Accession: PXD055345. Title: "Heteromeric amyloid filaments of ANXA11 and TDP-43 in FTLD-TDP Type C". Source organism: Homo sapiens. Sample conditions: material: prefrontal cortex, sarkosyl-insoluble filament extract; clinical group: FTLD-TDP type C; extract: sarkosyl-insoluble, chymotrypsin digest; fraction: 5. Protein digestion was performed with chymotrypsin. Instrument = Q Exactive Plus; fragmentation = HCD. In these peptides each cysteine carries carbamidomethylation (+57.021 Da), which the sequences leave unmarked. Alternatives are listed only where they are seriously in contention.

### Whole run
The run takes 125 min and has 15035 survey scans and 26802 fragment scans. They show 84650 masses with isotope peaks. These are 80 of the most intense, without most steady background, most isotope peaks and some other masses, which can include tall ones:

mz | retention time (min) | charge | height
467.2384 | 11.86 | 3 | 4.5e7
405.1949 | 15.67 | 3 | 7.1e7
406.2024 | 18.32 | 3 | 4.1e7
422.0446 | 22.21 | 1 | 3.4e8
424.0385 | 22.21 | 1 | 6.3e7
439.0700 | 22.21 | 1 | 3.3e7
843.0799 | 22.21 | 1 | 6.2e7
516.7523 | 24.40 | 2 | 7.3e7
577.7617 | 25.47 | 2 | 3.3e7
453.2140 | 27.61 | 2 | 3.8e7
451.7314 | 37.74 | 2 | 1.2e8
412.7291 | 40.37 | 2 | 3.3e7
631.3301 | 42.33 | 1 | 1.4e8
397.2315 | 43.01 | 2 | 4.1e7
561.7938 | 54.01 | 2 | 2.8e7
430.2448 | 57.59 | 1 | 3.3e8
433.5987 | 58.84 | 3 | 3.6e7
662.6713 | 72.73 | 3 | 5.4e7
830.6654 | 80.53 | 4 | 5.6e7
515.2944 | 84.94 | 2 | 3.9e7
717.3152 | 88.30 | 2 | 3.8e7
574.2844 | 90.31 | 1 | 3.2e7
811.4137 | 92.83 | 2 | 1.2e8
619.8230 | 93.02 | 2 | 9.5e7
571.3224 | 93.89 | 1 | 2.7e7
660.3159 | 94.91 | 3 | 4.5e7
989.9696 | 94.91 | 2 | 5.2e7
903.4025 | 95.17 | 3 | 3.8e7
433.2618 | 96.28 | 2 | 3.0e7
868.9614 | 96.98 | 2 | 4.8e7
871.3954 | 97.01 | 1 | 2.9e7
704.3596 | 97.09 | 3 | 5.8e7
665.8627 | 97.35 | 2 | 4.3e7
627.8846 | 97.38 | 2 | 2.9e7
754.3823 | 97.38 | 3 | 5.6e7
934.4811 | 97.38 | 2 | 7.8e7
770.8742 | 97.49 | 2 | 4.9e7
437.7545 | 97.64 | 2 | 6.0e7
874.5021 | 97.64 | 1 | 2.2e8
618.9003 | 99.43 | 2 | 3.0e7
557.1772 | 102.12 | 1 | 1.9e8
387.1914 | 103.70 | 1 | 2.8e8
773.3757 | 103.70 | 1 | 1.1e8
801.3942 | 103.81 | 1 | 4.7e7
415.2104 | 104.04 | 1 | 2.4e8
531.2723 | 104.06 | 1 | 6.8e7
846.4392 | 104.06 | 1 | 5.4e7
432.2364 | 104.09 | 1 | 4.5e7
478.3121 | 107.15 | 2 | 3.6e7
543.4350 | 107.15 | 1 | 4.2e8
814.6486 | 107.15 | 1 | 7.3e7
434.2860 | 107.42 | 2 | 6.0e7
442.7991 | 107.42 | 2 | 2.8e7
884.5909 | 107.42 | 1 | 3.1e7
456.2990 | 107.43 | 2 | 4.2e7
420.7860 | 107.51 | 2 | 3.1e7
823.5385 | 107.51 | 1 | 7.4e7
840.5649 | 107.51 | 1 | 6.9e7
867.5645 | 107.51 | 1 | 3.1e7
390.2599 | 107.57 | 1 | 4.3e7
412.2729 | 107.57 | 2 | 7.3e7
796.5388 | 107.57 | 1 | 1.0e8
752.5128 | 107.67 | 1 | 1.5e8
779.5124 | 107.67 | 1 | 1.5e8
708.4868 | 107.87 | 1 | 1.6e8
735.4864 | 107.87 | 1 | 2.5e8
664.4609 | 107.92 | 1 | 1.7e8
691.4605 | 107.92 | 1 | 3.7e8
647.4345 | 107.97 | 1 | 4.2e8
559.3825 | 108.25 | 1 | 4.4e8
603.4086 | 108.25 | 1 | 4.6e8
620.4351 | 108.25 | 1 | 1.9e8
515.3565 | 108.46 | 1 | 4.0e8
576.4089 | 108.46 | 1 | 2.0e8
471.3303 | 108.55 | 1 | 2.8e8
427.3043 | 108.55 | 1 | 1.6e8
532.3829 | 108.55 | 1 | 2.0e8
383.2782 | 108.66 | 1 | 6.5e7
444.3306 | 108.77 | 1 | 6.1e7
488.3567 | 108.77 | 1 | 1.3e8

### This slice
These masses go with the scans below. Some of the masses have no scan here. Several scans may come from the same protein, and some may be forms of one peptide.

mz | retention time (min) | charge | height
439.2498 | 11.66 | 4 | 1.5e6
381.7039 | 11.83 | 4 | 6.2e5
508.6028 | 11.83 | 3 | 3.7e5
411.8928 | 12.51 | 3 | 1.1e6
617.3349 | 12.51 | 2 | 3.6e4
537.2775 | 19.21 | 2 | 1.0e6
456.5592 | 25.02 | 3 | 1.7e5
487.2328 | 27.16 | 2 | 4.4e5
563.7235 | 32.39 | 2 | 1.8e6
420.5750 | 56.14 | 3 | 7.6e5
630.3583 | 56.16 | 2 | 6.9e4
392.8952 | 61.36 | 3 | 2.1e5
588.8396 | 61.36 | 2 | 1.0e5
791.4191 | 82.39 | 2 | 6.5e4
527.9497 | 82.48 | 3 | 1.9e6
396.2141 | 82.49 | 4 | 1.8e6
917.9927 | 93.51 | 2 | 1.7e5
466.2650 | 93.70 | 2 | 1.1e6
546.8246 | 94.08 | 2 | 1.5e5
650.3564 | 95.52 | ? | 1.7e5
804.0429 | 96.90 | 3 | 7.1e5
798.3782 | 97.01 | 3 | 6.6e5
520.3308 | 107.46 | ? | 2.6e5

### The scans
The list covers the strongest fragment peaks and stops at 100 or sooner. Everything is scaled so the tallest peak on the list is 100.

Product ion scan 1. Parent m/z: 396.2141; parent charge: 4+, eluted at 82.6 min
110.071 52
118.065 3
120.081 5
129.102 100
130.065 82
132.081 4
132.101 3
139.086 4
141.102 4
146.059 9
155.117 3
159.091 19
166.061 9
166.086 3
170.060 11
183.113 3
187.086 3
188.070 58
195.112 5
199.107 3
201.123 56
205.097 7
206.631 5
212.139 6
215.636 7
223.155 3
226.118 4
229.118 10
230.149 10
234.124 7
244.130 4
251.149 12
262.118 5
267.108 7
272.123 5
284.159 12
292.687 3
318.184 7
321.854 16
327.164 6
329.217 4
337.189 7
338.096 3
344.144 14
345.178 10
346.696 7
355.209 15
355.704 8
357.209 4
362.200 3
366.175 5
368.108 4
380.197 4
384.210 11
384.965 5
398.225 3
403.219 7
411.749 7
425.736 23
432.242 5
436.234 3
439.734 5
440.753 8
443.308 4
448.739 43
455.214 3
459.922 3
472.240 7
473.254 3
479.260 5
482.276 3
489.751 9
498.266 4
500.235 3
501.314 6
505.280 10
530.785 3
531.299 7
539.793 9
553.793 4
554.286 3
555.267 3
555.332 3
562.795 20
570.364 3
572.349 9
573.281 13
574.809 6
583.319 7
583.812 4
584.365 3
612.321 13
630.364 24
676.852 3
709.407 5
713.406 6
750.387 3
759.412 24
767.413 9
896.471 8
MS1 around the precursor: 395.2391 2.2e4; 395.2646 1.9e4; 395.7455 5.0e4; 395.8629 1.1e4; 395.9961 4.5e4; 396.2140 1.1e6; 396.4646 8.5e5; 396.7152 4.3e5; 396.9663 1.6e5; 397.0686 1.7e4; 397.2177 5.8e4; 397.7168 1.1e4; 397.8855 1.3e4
Annotated peaks:
* 205.097 = y1 +W
* 262.118 = y2 +G
* 531.299 = y4 +RI
* 630.364 = y5 +V
* 759.412 = y6 +E
* 896.471 = y7 +H
* 448.739 = y7 2+
* 505.280 = y8 2+ +I
* 337.189 = y8 3+
* 562.795 = y9 2+ +D
* 676.852 = y11 2+ +DI
* 230.149 = b2 +TK
* 345.178 = b3 +D
* 573.281 = b5 +ID
* 403.219 = b10 3+
* 459.922 = b12 3+ +IG
* 187.086 = y1-H2O
* 439.734 = y7-H2O 2+
* 553.793 = y9-H2O 2+
* 554.286 = y9-NH3 2+
* 212.139 = b2-H2O
* 327.164 = b3-H2O
* 344.144 = int DID
* 366.175 = int DIH
* 472.240 = int KDID
* 479.260 = int IDIH
* 110.071 = immonium H
* 159.091 = immonium W
Assignment: TKDIDIHEVRIGW (confidence 99%)
Source protein: Heterogeneous nuclear ribonucleoprotein U (HNRNPU, Q00839)

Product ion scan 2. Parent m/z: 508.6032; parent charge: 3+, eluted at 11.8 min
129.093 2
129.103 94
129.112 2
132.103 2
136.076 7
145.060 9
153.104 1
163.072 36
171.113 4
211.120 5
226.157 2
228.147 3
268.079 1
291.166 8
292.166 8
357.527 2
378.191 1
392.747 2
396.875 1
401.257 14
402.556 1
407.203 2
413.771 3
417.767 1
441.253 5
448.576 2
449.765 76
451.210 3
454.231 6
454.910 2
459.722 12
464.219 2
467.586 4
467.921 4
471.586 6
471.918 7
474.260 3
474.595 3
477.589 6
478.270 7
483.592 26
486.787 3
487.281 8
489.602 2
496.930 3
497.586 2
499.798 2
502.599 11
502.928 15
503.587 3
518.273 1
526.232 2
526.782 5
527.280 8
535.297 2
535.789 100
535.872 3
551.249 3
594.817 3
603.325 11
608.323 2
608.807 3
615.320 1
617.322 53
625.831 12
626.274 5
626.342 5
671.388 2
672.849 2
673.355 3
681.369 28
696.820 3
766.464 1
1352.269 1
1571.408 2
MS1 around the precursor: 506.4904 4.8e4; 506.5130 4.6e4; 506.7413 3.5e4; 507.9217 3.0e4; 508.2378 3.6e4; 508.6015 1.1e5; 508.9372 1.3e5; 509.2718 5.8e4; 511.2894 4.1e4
Annotated peaks:
* 163.072 = y2 +SG
* 291.166 = y3 +K
* 454.231 = y4 +Y
* 626.274 = y6 +GN(deam)
* 228.147 = b2 +AR
* 449.765 = b8 2+
* 535.789 = b10 2+ +GN(deam)
* 617.322 = b11 2+ +Y
* 681.369 = b12 2+ +K
* 145.060 = y2-H2O
* 551.249 = y5-H2O
* 211.120 = b2-NH3
* 766.464 = b7-NH3
* 441.253 = b8-NH3 2+
* 526.782 = b10-H2O 2+
* 527.280 = b10-NH3 2+
* 608.807 = b11-NH3 2+
* 672.849 = b12-NH3 2+
* 502.599 = precursor-H2O 3+
* 502.928 = precursor-NH3 3+
* 292.166 = int YK
* 129.112 = immonium R
* 136.076 = immonium Y
* 673.355 = b12-NH3 2+ iso1
Assignment: ARIKRTGDGN(deam)YKSG (confidence 90%)
Source protein: Stearoyl-CoA desaturase (SCD, O00767)

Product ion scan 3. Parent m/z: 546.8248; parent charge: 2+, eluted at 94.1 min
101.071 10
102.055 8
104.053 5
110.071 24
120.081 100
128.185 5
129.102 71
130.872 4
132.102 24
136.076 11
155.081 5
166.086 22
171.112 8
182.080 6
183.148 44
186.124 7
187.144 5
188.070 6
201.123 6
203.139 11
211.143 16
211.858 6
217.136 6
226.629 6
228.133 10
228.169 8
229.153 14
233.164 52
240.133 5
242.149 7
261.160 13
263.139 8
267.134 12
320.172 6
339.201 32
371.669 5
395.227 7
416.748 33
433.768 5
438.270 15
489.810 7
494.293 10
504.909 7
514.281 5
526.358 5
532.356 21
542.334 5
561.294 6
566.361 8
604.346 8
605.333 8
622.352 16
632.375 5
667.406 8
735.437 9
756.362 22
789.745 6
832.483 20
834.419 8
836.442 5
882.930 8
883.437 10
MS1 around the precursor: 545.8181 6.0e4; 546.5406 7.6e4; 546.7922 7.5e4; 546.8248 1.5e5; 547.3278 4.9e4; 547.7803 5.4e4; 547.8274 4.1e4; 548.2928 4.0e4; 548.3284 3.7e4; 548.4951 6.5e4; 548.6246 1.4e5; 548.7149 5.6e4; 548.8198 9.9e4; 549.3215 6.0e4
Annotated peaks:
* 166.086 = y1 +F
* 267.134 = y2 +T
* 395.227 = y3 +K
* 494.293 = y4 +V
* 622.352 = y5 +Q
* 735.437 = y6 +I
* 832.483 = y7 +P
* 416.748 = y7 2+
* 261.160 = b2 +LF
* 604.346 = y5-H2O
* 233.164 = a2
* 339.201 = int PIQ
* 438.270 = int PIQV
* 566.361 = int PIQVK
* 667.406 = int PIQVKT
* 101.071 = immonium Q
* 120.081 = immonium F
Assignment: LFPIQVKTF (confidence 99%)
Source protein: ATP-dependent RNA helicase DDX50 (DDX50, Q9BQ39)

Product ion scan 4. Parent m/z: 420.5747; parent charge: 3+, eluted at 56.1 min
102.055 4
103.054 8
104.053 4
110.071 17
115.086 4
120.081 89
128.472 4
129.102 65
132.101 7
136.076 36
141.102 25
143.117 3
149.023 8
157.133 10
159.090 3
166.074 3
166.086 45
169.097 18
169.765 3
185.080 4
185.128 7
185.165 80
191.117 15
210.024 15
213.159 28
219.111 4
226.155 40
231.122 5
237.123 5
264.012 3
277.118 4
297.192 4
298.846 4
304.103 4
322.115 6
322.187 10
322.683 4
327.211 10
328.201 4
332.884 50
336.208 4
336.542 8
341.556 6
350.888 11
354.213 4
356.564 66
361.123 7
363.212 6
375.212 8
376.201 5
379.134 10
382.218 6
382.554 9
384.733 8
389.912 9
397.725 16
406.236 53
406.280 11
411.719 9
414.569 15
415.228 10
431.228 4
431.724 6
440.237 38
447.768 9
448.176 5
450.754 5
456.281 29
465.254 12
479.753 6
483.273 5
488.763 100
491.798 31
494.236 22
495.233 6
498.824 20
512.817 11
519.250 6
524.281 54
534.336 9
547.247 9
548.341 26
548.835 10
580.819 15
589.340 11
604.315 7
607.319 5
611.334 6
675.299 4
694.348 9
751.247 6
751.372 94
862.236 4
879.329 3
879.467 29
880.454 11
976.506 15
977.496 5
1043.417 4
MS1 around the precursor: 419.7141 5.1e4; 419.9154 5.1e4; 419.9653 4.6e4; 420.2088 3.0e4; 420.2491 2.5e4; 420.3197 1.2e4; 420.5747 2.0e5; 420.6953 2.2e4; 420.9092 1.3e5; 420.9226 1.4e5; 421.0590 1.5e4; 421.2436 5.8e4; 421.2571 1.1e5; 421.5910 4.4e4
Annotated peaks:
* 166.086 = y1 +F
* 322.187 = y2 +R
* 219.111 = y3 2+ +D
* 494.236 = y4 +G
* 607.319 = y5 +L
* 694.348 = y6 +S
* 751.372 = y7 +G
* 879.467 = y8 +K
* 440.237 = y8 2+
* 488.763 = y9 2+ +P
* 524.281 = y10 2+ +A
* 580.819 = y11 2+ +L
* 213.159 = b2 +VL
* 431.228 = y8-H2O 2+
* 431.724 = y8-NH3 2+
* 479.753 = y9-H2O 2+
* 185.165 = a2
* 414.569 = precursor-H2O 3+
* 141.102 = int AP-CO
* 157.133 = int LA-CO
* 169.097 = int AP
* 185.128 = int LA
* 226.155 = int PK
* 297.192 = int APK
* 354.213 = int APKG
* 120.081 = immonium F
Assignment: VLAPKGSLGDRF (confidence 99%)
Source protein: Phytanoyl-CoA hydroxylase-interacting protein (PHYHIP, Q92561)

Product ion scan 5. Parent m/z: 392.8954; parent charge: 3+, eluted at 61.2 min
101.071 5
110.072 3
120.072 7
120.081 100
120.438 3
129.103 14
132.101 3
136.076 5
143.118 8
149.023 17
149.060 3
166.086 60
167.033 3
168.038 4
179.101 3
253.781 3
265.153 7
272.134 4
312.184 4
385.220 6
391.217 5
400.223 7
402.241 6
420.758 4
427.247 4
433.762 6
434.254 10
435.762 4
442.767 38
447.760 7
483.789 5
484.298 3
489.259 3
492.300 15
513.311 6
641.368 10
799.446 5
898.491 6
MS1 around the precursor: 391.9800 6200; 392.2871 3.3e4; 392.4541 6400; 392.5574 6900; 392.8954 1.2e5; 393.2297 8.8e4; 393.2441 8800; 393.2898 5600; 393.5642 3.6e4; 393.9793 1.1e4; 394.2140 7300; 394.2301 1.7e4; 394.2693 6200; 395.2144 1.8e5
Annotated peaks:
* 166.086 = y1 +F
* 265.153 = y2 +V
* 272.134 = b2 +RD
* 385.220 = b3 +I
* 513.311 = b4 +K
* 641.368 = b5 +Q
* 799.446 = b7 +TG
* 400.223 = b7 2+
* 312.184 = b5-H2O 2+
* 391.217 = b7-H2O 2+
* 447.760 = b8-H2O 2+
* 101.071 = immonium Q
* 120.081 = immonium F
Assignment: RDIKQTGIVF (confidence 99%)
Source protein: Isoform RTN1-C of Reticulon-1 (RTN1, Q16799-3) (or a close relative)

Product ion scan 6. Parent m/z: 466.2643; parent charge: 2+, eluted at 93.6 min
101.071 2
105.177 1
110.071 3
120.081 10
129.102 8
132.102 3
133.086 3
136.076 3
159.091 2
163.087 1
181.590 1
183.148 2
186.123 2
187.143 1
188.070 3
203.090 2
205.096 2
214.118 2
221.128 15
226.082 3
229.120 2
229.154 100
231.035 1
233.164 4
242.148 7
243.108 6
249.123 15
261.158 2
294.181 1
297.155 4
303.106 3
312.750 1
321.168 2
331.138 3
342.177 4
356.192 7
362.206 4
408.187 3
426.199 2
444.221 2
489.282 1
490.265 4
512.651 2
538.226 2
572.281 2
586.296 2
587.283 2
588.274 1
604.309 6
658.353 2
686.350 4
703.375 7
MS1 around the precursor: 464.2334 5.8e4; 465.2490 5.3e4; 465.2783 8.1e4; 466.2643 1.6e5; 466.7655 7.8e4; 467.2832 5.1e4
Annotated peaks:
* 132.102 = y1 +L
* 229.154 = y2 +P
* 249.123 = b2 +TF
* 362.206 = b3 +I
* 490.265 = b4 +Q
* 604.309 = b5 +N
* 703.375 = b6 +V
* 586.296 = b5-H2O
* 587.283 = b5-NH3
* 686.350 = b6-NH3
* 221.128 = a2
* 186.123 = int NV-CO
* 214.118 = int NV
* 233.164 = int FI-CO
* 242.148 = int IQ
* 243.108 = int QN
* 261.158 = int FI
* 342.177 = int QNV
* 356.192 = int IQN
* 101.071 = immonium Q
* 120.081 = immonium F
Assignment: TFIQNVPL (confidence 99%)
Source protein: Heterogeneous nuclear ribonucleoprotein U (HNRNPU, Q00839)

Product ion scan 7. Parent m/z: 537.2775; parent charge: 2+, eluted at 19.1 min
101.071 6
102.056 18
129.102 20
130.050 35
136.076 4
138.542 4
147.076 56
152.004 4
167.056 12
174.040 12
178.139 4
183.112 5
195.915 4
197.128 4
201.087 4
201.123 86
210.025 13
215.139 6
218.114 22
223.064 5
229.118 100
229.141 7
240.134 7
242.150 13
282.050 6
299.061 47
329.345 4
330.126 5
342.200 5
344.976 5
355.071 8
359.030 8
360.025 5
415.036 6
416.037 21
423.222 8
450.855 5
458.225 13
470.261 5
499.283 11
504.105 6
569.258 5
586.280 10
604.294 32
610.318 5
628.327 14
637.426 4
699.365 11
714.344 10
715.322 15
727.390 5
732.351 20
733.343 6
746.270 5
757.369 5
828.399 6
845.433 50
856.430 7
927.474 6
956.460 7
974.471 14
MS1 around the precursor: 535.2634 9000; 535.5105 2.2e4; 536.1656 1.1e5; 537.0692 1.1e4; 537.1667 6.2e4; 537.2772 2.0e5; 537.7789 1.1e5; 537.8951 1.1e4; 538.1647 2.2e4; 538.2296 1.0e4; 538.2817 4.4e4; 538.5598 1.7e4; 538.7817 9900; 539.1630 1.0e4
Annotated peaks:
* 147.076 = y1 +Q
* 218.114 = y2 +A
* 604.294 = y5 +KEE
* 732.351 = y6 +Q
* 845.433 = y7 +L
* 423.222 = y7 2+
* 974.471 = y8 +E
* 229.118 = b2 +VE
* 342.200 = b3 +L
* 470.261 = b4 +Q
* 727.390 = b6 +KE
* 856.430 = b7 +E
* 927.474 = b8 +A
* 130.050 = y1-NH3
* 201.087 = y2-NH3
* 330.126 = y3-NH3
* 586.280 = y5-H2O
* 714.344 = y6-H2O
* 715.322 = y6-NH3
* 828.399 = y7-NH3
* 956.460 = y8-H2O
* 201.123 = a2
* 242.150 = int LQ
* 458.225 = int KEEA
* 499.283 = int ELQK
* 101.071 = immonium Q
* 102.056 = immonium E
Assignment: VELQKEEAQ (confidence 99%)
Source protein: Heterogeneous nuclear ribonucleoprotein U (HNRNPU, Q00839)

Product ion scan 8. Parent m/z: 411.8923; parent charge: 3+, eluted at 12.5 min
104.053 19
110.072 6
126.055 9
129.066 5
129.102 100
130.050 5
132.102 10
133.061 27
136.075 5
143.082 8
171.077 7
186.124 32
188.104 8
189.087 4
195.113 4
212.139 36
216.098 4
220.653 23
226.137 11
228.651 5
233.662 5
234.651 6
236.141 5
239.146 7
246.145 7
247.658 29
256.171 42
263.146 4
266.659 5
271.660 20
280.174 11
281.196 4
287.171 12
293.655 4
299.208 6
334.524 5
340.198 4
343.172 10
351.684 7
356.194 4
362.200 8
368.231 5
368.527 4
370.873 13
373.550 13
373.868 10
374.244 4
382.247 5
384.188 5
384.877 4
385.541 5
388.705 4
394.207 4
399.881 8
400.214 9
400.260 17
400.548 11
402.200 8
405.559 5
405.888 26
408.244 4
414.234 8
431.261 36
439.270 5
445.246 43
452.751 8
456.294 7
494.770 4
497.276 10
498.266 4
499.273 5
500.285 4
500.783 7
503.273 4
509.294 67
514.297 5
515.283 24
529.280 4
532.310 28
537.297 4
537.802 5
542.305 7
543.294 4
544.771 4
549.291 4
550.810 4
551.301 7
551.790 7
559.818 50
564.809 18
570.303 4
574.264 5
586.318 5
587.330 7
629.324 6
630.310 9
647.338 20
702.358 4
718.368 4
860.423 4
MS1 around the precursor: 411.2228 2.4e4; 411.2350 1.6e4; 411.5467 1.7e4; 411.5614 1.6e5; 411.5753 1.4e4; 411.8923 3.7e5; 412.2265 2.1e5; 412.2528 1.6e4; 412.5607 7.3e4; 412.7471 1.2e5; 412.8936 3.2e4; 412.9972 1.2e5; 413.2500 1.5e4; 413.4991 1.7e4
Annotated peaks:
* 133.061 = y1 +N
* 246.145 = y2 +L
* 374.244 = y3 +K
* 431.261 = y4 +G
* 532.310 = y5 +T
* 266.659 = y5 2+
* 647.338 = y6 +D
* 718.368 = y7 +A
* 129.102 = b2 2+ +KK
* 587.330 = b5 +QMA
* 702.358 = b6 +D
* 351.684 = b6 2+
* 402.200 = b7 2+ +T
* 860.423 = b8 +G
* 494.770 = b9 2+ +K
* 551.301 = b10 2+ +L
* 414.234 = y4-NH3
* 514.297 = y5-H2O
* 515.283 = y5-NH3
* 629.324 = y6-H2O
* 630.310 = y6-NH3
* 544.771 = y10-NH3 2+
* 368.231 = b3-NH3
* 499.273 = b4-NH3
* 570.303 = b5-NH3
* 343.172 = b6-NH3 2+
* 542.305 = b10-H2O 2+
* 405.888 = precursor-H2O 3+
* 287.171 = int TGK
* 299.208 = int GKL
* 104.053 = immonium M
Assignment: KKQMADTGKLN (confidence 99%)
Source protein: Heterogeneous nuclear ribonucleoprotein U (HNRNPU, Q00839)

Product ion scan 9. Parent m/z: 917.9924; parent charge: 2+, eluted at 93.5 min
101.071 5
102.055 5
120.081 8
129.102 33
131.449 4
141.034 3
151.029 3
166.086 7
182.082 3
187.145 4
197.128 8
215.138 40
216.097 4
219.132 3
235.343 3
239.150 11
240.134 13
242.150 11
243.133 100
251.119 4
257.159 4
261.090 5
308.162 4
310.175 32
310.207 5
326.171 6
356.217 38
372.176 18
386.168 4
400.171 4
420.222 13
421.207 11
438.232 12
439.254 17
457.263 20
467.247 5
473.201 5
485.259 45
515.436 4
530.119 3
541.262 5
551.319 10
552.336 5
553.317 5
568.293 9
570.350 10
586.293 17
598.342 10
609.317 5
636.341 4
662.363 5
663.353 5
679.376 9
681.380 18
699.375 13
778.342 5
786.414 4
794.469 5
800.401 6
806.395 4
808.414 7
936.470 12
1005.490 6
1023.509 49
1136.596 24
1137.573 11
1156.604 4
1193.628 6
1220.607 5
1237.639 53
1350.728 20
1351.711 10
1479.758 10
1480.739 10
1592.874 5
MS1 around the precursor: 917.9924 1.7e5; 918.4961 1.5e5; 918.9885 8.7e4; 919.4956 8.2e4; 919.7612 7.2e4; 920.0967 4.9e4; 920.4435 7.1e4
Annotated peaks:
* 182.082 = y1 +Y
* 310.175 = y2 +K
* 438.232 = y3 +Q
* 551.319 = y4 +I
* 679.376 = y5 +Q
* 808.414 = y6 +E
* 936.470 = y7 +Q
* 1023.509 = y8 +S
* 1136.596 = y9 +L
* 1237.639 = y10 +T
* 1350.728 = y11 +I
* 1479.758 = y12 +E
* 1592.874 = y13 +L
* 243.133 = b2 +LE
* 356.217 = b3 +L
* 485.259 = b4 +E
* 598.342 = b5 +I
* 1156.604 = b10
* 420.222 = y3-H2O
* 421.207 = y3-NH3
* 1005.490 = y8-H2O
* 1220.607 = y10-NH3
* 467.247 = b4-H2O
* 681.380 = b6-H2O
* 794.469 = b7-H2O
* 215.138 = a2
* 457.263 = a4
* 570.350 = a5
* 216.097 = int SQ
* 242.150 = int QI
* 257.159 = int QK
* 372.176 = int ELE
* 386.168 = int QEQ
* 473.201 = int SQEQ
* 101.071 = immonium Q
* 102.055 = immonium E
Assignment: LELEITLSQEQIQKY (confidence 99%)
Source protein: Isoform RTN1-C of Reticulon-1 (RTN1, Q16799-3) (or a close relative)

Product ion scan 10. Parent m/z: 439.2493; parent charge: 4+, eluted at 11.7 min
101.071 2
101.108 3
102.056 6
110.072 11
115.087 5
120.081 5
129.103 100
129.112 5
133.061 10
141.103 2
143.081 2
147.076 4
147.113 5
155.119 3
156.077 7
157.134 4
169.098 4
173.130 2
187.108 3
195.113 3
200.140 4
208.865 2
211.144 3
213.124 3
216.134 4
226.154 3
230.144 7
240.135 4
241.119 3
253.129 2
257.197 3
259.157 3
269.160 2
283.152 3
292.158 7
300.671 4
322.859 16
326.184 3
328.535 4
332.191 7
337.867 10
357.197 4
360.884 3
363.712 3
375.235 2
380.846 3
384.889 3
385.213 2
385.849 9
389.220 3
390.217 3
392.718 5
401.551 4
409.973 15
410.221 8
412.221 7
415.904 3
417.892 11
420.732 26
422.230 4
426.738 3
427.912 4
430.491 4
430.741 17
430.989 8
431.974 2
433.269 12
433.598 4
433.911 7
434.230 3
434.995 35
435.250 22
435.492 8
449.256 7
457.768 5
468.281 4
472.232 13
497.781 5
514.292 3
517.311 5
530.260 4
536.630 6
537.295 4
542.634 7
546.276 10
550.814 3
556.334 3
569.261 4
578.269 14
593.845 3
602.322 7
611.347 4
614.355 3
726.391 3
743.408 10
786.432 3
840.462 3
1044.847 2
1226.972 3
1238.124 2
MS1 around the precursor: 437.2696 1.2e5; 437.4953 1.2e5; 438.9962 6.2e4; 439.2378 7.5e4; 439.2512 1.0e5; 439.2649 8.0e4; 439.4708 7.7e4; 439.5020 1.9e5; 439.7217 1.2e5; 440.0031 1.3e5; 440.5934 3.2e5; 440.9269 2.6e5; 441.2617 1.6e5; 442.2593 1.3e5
Annotated peaks:
* 133.061 = y1 +N
* 389.220 = y3 +KQ
* 195.113 = y3 2+
* 517.311 = y4 +K
* 259.157 = y4 2+
* 743.408 = y6 +PE
* 840.462 = y7 +P
* 420.732 = y7 2+
* 384.889 = y10 3+ +KAL
* 542.634 = y14 3+
* 602.322 = b5
* 457.768 = b8 2+ +KAL
* 337.867 = b9 3+ +P
* 726.391 = y6-NH3
* 412.221 = y7-NH3 2+
* 240.135 = b2-H2O
* 241.119 = b2-NH3
* 357.197 = b6-NH3 2+
* 392.718 = b7-NH3 2+
* 449.256 = b8-NH3 2+
* 497.781 = b9-NH3 2+
* 101.108 = a1
* 434.995 = precursor-NH3 4+
* 101.071 = immonium Q
* 102.056 = immonium E
* 435.250 = precursor-NH3 4+ iso1
Assignment: KEESKKALPPEKKQN (confidence 99%)
Source protein: Heterogeneous nuclear ribonucleoprotein U (HNRNPU, Q00839)

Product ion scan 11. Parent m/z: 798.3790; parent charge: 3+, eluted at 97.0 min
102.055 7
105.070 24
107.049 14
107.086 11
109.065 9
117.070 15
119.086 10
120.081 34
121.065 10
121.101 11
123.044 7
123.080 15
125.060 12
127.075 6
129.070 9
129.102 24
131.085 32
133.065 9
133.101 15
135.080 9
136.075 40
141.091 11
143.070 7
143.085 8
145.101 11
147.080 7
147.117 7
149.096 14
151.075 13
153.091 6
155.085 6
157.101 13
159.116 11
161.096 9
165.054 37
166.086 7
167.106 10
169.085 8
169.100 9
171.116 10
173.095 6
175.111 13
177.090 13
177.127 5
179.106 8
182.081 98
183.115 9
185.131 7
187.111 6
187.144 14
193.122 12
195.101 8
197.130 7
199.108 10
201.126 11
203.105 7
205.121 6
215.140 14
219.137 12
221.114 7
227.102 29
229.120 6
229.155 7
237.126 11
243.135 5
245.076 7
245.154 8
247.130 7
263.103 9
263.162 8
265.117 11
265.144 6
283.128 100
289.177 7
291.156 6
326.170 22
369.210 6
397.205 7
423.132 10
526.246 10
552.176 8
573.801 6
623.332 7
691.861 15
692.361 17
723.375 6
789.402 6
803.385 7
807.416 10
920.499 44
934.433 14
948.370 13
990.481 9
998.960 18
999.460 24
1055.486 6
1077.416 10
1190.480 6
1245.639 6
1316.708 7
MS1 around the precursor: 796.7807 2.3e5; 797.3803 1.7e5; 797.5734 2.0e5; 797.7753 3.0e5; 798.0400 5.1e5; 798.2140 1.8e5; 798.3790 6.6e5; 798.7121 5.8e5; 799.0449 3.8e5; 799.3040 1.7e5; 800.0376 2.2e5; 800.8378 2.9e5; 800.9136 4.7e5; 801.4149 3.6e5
Annotated peaks:
* 182.081 = y1 +Y
* 283.128 = y2 +T
* 807.416 = b7
* 920.499 = b8 +L
* 573.801 = b10 2+ +PE
* 623.332 = b11 2+ +V
* 1316.708 = b12 +A
* 723.375 = b13 2+ +E
* 803.385 = b14 2+ +C
* 934.433 = b16 2+ +FD
* 998.960 = b17 2+ +E
* 265.117 = y2-H2O
* 789.402 = b7-H2O
* 326.170 = int PEV
* 397.205 = int PEVA
* 423.132 = int CFD
* 526.246 = int PEVAE
* 552.176 = int ECFD
* 102.055 = immonium E
* 120.081 = immonium F
* 136.075 = immonium Y
* 999.460 = b17 2+ iso1
Assignment: KMKGNFTLPEVAECFDEITY at M+1 (confidence 99%)
Source protein: Heterogeneous nuclear ribonucleoprotein U (HNRNPU, Q00839)

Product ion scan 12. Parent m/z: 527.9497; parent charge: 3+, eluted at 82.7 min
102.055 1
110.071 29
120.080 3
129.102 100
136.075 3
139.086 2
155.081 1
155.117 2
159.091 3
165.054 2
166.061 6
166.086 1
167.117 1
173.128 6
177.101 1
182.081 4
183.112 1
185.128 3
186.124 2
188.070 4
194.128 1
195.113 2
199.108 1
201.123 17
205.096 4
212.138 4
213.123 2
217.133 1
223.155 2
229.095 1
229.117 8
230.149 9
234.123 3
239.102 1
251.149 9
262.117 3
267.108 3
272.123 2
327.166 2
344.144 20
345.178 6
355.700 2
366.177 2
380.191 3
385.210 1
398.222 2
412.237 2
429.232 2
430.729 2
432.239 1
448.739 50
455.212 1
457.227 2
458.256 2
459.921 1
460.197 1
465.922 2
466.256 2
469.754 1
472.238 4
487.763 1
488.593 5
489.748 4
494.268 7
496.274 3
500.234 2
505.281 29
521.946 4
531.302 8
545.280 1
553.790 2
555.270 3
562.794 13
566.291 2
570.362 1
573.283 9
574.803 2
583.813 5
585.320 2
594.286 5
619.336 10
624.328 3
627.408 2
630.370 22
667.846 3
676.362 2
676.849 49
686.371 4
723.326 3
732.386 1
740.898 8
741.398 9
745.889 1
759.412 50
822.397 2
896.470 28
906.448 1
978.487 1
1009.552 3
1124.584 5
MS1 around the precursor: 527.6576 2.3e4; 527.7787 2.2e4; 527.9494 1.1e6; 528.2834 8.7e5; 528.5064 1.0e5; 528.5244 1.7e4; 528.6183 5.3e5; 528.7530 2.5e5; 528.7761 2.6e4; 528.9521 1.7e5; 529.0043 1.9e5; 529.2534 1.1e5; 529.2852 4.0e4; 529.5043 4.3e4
The same neutral mass as scan 1, in a different charge state and at about the same time. Shared peaks include that scan's y4, y5, y6, y7, y7 2+, y8 2+, y9 2+ and y11 2+.
Annotated peaks:
* 205.096 = y1 +W
* 262.117 = y2 +G
* 531.302 = y4 +RI
* 630.370 = y5 +V
* 759.412 = y6 +E
* 896.470 = y7 +H
* 448.739 = y7 2+
* 1009.552 = y8 +I
* 505.281 = y8 2+
* 1124.584 = y9 +D
* 562.794 = y9 2+
* 619.336 = y10 2+ +I
* 676.849 = y11 2+ +D
* 740.898 = y12 2+ +K
* 494.268 = y12 3+
* 230.149 = b2 +TK
* 345.178 = b3 +D
* 458.256 = b4 +I
* 573.283 = b5 +D
* 686.371 = b6 +I
* 741.398 = y6-H2O
* 496.274 = y8-H2O 2+
* 553.790 = y9-H2O 2+
* 667.846 = y11-H2O 2+
* 732.386 = y12-NH3 2+
* 212.138 = b2-H2O
* 213.123 = b2-NH3
* 327.166 = b3-H2O
* 555.270 = b5-H2O
* 521.946 = precursor-H2O 3+
* 201.123 = int DI-CO
* 223.155 = int IH-CO
* 229.117 = int DI
* 251.149 = int IH
* 267.108 = int HE
* 344.144 = int DID
* 366.177 = int DIH
* 380.191 = int IHE
* 457.227 = int DIDI
* 472.238 = int KDID
* 102.055 = immonium E
* 110.071 = immonium H
* 159.091 = immonium W
Assignment: TKDIDIHEVRIGW (confidence 99%)
Source protein: Heterogeneous nuclear ribonucleoprotein U (HNRNPU, Q00839)

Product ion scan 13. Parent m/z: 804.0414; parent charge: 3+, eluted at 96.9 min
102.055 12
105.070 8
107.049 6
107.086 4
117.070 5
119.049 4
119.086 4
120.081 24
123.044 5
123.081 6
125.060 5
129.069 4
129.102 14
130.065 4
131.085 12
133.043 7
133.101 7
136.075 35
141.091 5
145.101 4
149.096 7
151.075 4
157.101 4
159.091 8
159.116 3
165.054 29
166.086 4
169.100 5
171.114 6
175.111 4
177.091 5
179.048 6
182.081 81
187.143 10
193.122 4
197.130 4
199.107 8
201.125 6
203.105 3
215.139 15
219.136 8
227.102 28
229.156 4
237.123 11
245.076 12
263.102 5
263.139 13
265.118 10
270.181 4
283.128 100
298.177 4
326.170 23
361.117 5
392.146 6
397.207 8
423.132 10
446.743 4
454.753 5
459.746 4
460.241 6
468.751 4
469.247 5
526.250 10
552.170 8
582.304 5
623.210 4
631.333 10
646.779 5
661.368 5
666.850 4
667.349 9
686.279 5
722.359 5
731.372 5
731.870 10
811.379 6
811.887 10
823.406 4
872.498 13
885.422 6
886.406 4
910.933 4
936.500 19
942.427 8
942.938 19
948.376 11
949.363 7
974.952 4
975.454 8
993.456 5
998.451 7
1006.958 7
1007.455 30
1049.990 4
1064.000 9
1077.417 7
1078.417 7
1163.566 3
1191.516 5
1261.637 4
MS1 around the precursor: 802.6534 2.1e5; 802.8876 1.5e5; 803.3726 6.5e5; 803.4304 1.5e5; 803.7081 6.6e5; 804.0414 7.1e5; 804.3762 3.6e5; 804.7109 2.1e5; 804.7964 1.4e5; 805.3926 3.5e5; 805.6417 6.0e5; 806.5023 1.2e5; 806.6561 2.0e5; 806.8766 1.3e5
Annotated peaks:
* 182.081 = y1 +Y
* 283.128 = y2 +T
* 722.359 = b6
* 823.406 = b7 +T
* 936.500 = b8 +L
* 468.751 = b8 2+
* 1261.637 = b11 +PEV
* 631.333 = b11 2+
* 666.850 = b12 2+ +A
* 731.372 = b13 2+ +E
* 811.379 = b14 2+ +C
* 942.427 = b16 2+ +FD
* 1006.958 = b17 2+ +E
* 265.118 = y2-H2O
* 872.498 = b8-CH4SO
* 459.746 = b8-H2O 2+
* 460.241 = b8-NH3 2+
* 998.451 = b17-NH3 2+
* 326.170 = int PEV
* 361.117 = int AEC
* 392.146 = int FDE
* 397.207 = int PEVA
* 423.132 = int CFD
* 526.250 = int PEVAE
* 552.170 = int ECFD
* 686.279 = int PEVAEC
* 102.055 = immonium E
* 120.081 = immonium F
* 133.043 = immonium C(cam)
* 136.075 = immonium Y
* 667.349 = b12 2+ iso1
* 731.870 = b13 2+ iso1
* 811.887 = b14 2+ iso1
* 1007.455 = b17 2+ iso1
Assignment: KM(ox)KGNFTLPEVAECFDEITY at M+2 (confidence 99%)
Source protein: Heterogeneous nuclear ribonucleoprotein U (HNRNPU, Q00839)

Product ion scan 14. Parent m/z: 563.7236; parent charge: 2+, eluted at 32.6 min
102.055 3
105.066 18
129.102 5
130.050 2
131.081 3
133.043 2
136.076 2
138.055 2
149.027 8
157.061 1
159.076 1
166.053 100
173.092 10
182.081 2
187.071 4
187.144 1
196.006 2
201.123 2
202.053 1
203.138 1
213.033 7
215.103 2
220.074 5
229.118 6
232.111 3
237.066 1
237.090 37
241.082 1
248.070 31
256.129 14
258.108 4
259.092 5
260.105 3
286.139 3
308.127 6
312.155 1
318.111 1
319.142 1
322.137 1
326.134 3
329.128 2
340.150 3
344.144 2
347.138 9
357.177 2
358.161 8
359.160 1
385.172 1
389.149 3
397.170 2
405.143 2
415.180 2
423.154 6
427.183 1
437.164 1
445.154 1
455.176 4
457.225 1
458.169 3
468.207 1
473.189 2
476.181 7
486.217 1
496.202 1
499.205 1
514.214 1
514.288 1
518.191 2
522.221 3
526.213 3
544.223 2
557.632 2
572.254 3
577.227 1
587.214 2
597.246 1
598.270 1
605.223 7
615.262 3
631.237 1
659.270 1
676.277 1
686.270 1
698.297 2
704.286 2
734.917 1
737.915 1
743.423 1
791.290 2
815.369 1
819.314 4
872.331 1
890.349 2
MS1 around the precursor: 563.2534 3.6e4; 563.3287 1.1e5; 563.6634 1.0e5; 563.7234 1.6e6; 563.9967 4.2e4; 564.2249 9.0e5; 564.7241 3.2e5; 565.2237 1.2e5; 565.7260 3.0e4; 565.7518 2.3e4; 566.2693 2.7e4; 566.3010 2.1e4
Annotated peaks: no ion series assigned
Assignment: no reliable match

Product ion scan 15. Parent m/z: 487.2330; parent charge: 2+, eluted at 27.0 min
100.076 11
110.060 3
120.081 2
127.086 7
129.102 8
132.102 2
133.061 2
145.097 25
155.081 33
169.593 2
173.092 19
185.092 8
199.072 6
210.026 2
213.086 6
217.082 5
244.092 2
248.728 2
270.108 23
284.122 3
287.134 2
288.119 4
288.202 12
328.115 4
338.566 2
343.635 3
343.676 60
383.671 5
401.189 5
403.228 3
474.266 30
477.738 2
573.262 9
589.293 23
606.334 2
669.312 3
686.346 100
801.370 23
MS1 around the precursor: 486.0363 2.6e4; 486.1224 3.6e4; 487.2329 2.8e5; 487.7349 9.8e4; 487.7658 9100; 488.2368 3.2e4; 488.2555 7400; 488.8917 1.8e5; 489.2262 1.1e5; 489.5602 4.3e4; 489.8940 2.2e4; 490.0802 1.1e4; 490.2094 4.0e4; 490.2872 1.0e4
Annotated peaks:
* 132.102 = y1 +L
* 288.202 = y2 +R
* 403.228 = y3 +D
* 474.266 = y4 +A
* 589.293 = y5 +D
* 686.346 = y6 +P
* 343.676 = y6 2+
* 801.370 = y7 +D
* 401.189 = y7 2+
* 173.092 = b2 +AT
* 288.119 = b3 +D
* 669.312 = y6-NH3
* 155.081 = b2-H2O
* 270.108 = b3-H2O
* 145.097 = a2
* 185.092 = int DP-CO
* 199.072 = int TD-H2O
* 213.086 = int DP
* 217.082 = int TD
* 284.122 = int PDA
* 328.115 = int DPD
Assignment: ATDPDADRL (confidence 99%)
Source protein: Glucose 1,6-bisphosphate synthase (PGM2L1, Q6PCE3)

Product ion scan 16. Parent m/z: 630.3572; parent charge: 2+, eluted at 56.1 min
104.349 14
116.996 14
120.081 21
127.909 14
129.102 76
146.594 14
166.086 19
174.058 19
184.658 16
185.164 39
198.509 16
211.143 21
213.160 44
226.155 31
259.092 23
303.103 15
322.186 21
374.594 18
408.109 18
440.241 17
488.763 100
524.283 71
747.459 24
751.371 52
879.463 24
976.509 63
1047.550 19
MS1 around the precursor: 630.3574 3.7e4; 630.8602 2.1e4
The same neutral mass as scan 4, in a different charge state and at about the same time. Shared peaks include that scan's b2, y1, y2, y7, y8, y8 2+, y9 2+ and y10 2+.
Annotated peaks:
* 166.086 = y1 +F
* 322.186 = y2 +R
* 751.371 = y7
* 879.463 = y8 +K
* 440.241 = y8 2+
* 976.509 = y9 +P
* 488.763 = y9 2+
* 1047.550 = y10 +A
* 524.283 = y10 2+
* 213.160 = b2 +VL
* 185.164 = a2
* 226.155 = int PK
* 120.081 = immonium F
Assignment: VLAPKGSLGDRF (confidence 99%)
Source protein: Phytanoyl-CoA hydroxylase-interacting protein (PHYHIP, Q92561)

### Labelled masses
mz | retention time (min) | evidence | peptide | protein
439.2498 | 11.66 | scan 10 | KEESKKALPPEKKQN | HNRNPU
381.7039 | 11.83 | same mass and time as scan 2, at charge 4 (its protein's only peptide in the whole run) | ARIKRTGDGN(deam)YKSG | SCD (rests on one peptide)
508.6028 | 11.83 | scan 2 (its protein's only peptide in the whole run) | ARIKRTGDGN(deam)YKSG | SCD (rests on one peptide)
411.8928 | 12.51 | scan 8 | KKQMADTGKLN | HNRNPU
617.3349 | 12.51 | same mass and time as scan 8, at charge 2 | KKQMADTGKLN | HNRNPU
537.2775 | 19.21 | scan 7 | VELQKEEAQ | HNRNPU
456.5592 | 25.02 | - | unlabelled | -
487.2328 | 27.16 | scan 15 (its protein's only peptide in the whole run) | ATDPDADRL | PGM2L1 (rests on one peptide)
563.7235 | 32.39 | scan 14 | unlabelled | -
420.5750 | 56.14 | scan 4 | VLAPKGSLGDRF | PHYHIP
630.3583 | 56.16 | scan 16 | VLAPKGSLGDRF | PHYHIP
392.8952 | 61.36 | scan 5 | RDIKQTGIVF | RTN1 (or a close relative)
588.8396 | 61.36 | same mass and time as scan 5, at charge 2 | RDIKQTGIVF | RTN1 (or a close relative)
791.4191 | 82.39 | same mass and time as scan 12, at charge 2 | TKDIDIHEVRIGW | HNRNPU
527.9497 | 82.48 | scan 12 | TKDIDIHEVRIGW | HNRNPU
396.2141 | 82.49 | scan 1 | TKDIDIHEVRIGW | HNRNPU
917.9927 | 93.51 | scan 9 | LELEITLSQEQIQKY | RTN1 (or a close relative)
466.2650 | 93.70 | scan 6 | TFIQNVPL | HNRNPU
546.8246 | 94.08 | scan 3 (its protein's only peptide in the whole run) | LFPIQVKTF | DDX50 (rests on one peptide)
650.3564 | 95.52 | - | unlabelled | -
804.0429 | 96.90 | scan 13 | KM(ox)KGNFTLPEVAECFDEITY at M+2 | HNRNPU
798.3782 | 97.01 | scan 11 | KMKGNFTLPEVAECFDEITY at M+1 | HNRNPU
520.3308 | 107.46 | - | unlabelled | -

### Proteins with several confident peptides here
- Scans 1, 6, 7, 8, 10, 11, 12 and 13: 6 peptides of Heterogeneous nuclear ribonucleoprotein U (HNRNPU, Q00839). These scans cover residues 351-363, 474-481, 543-553, 635-663 and 670-684 of its 825 residues.
- Scans 5 and 9: 2 peptides of Isoform RTN1-C of Reticulon-1 (RTN1, Q16799-3). These scans cover residues 28-37 and 93-107 of its 208 residues. Each could also come from a close relative.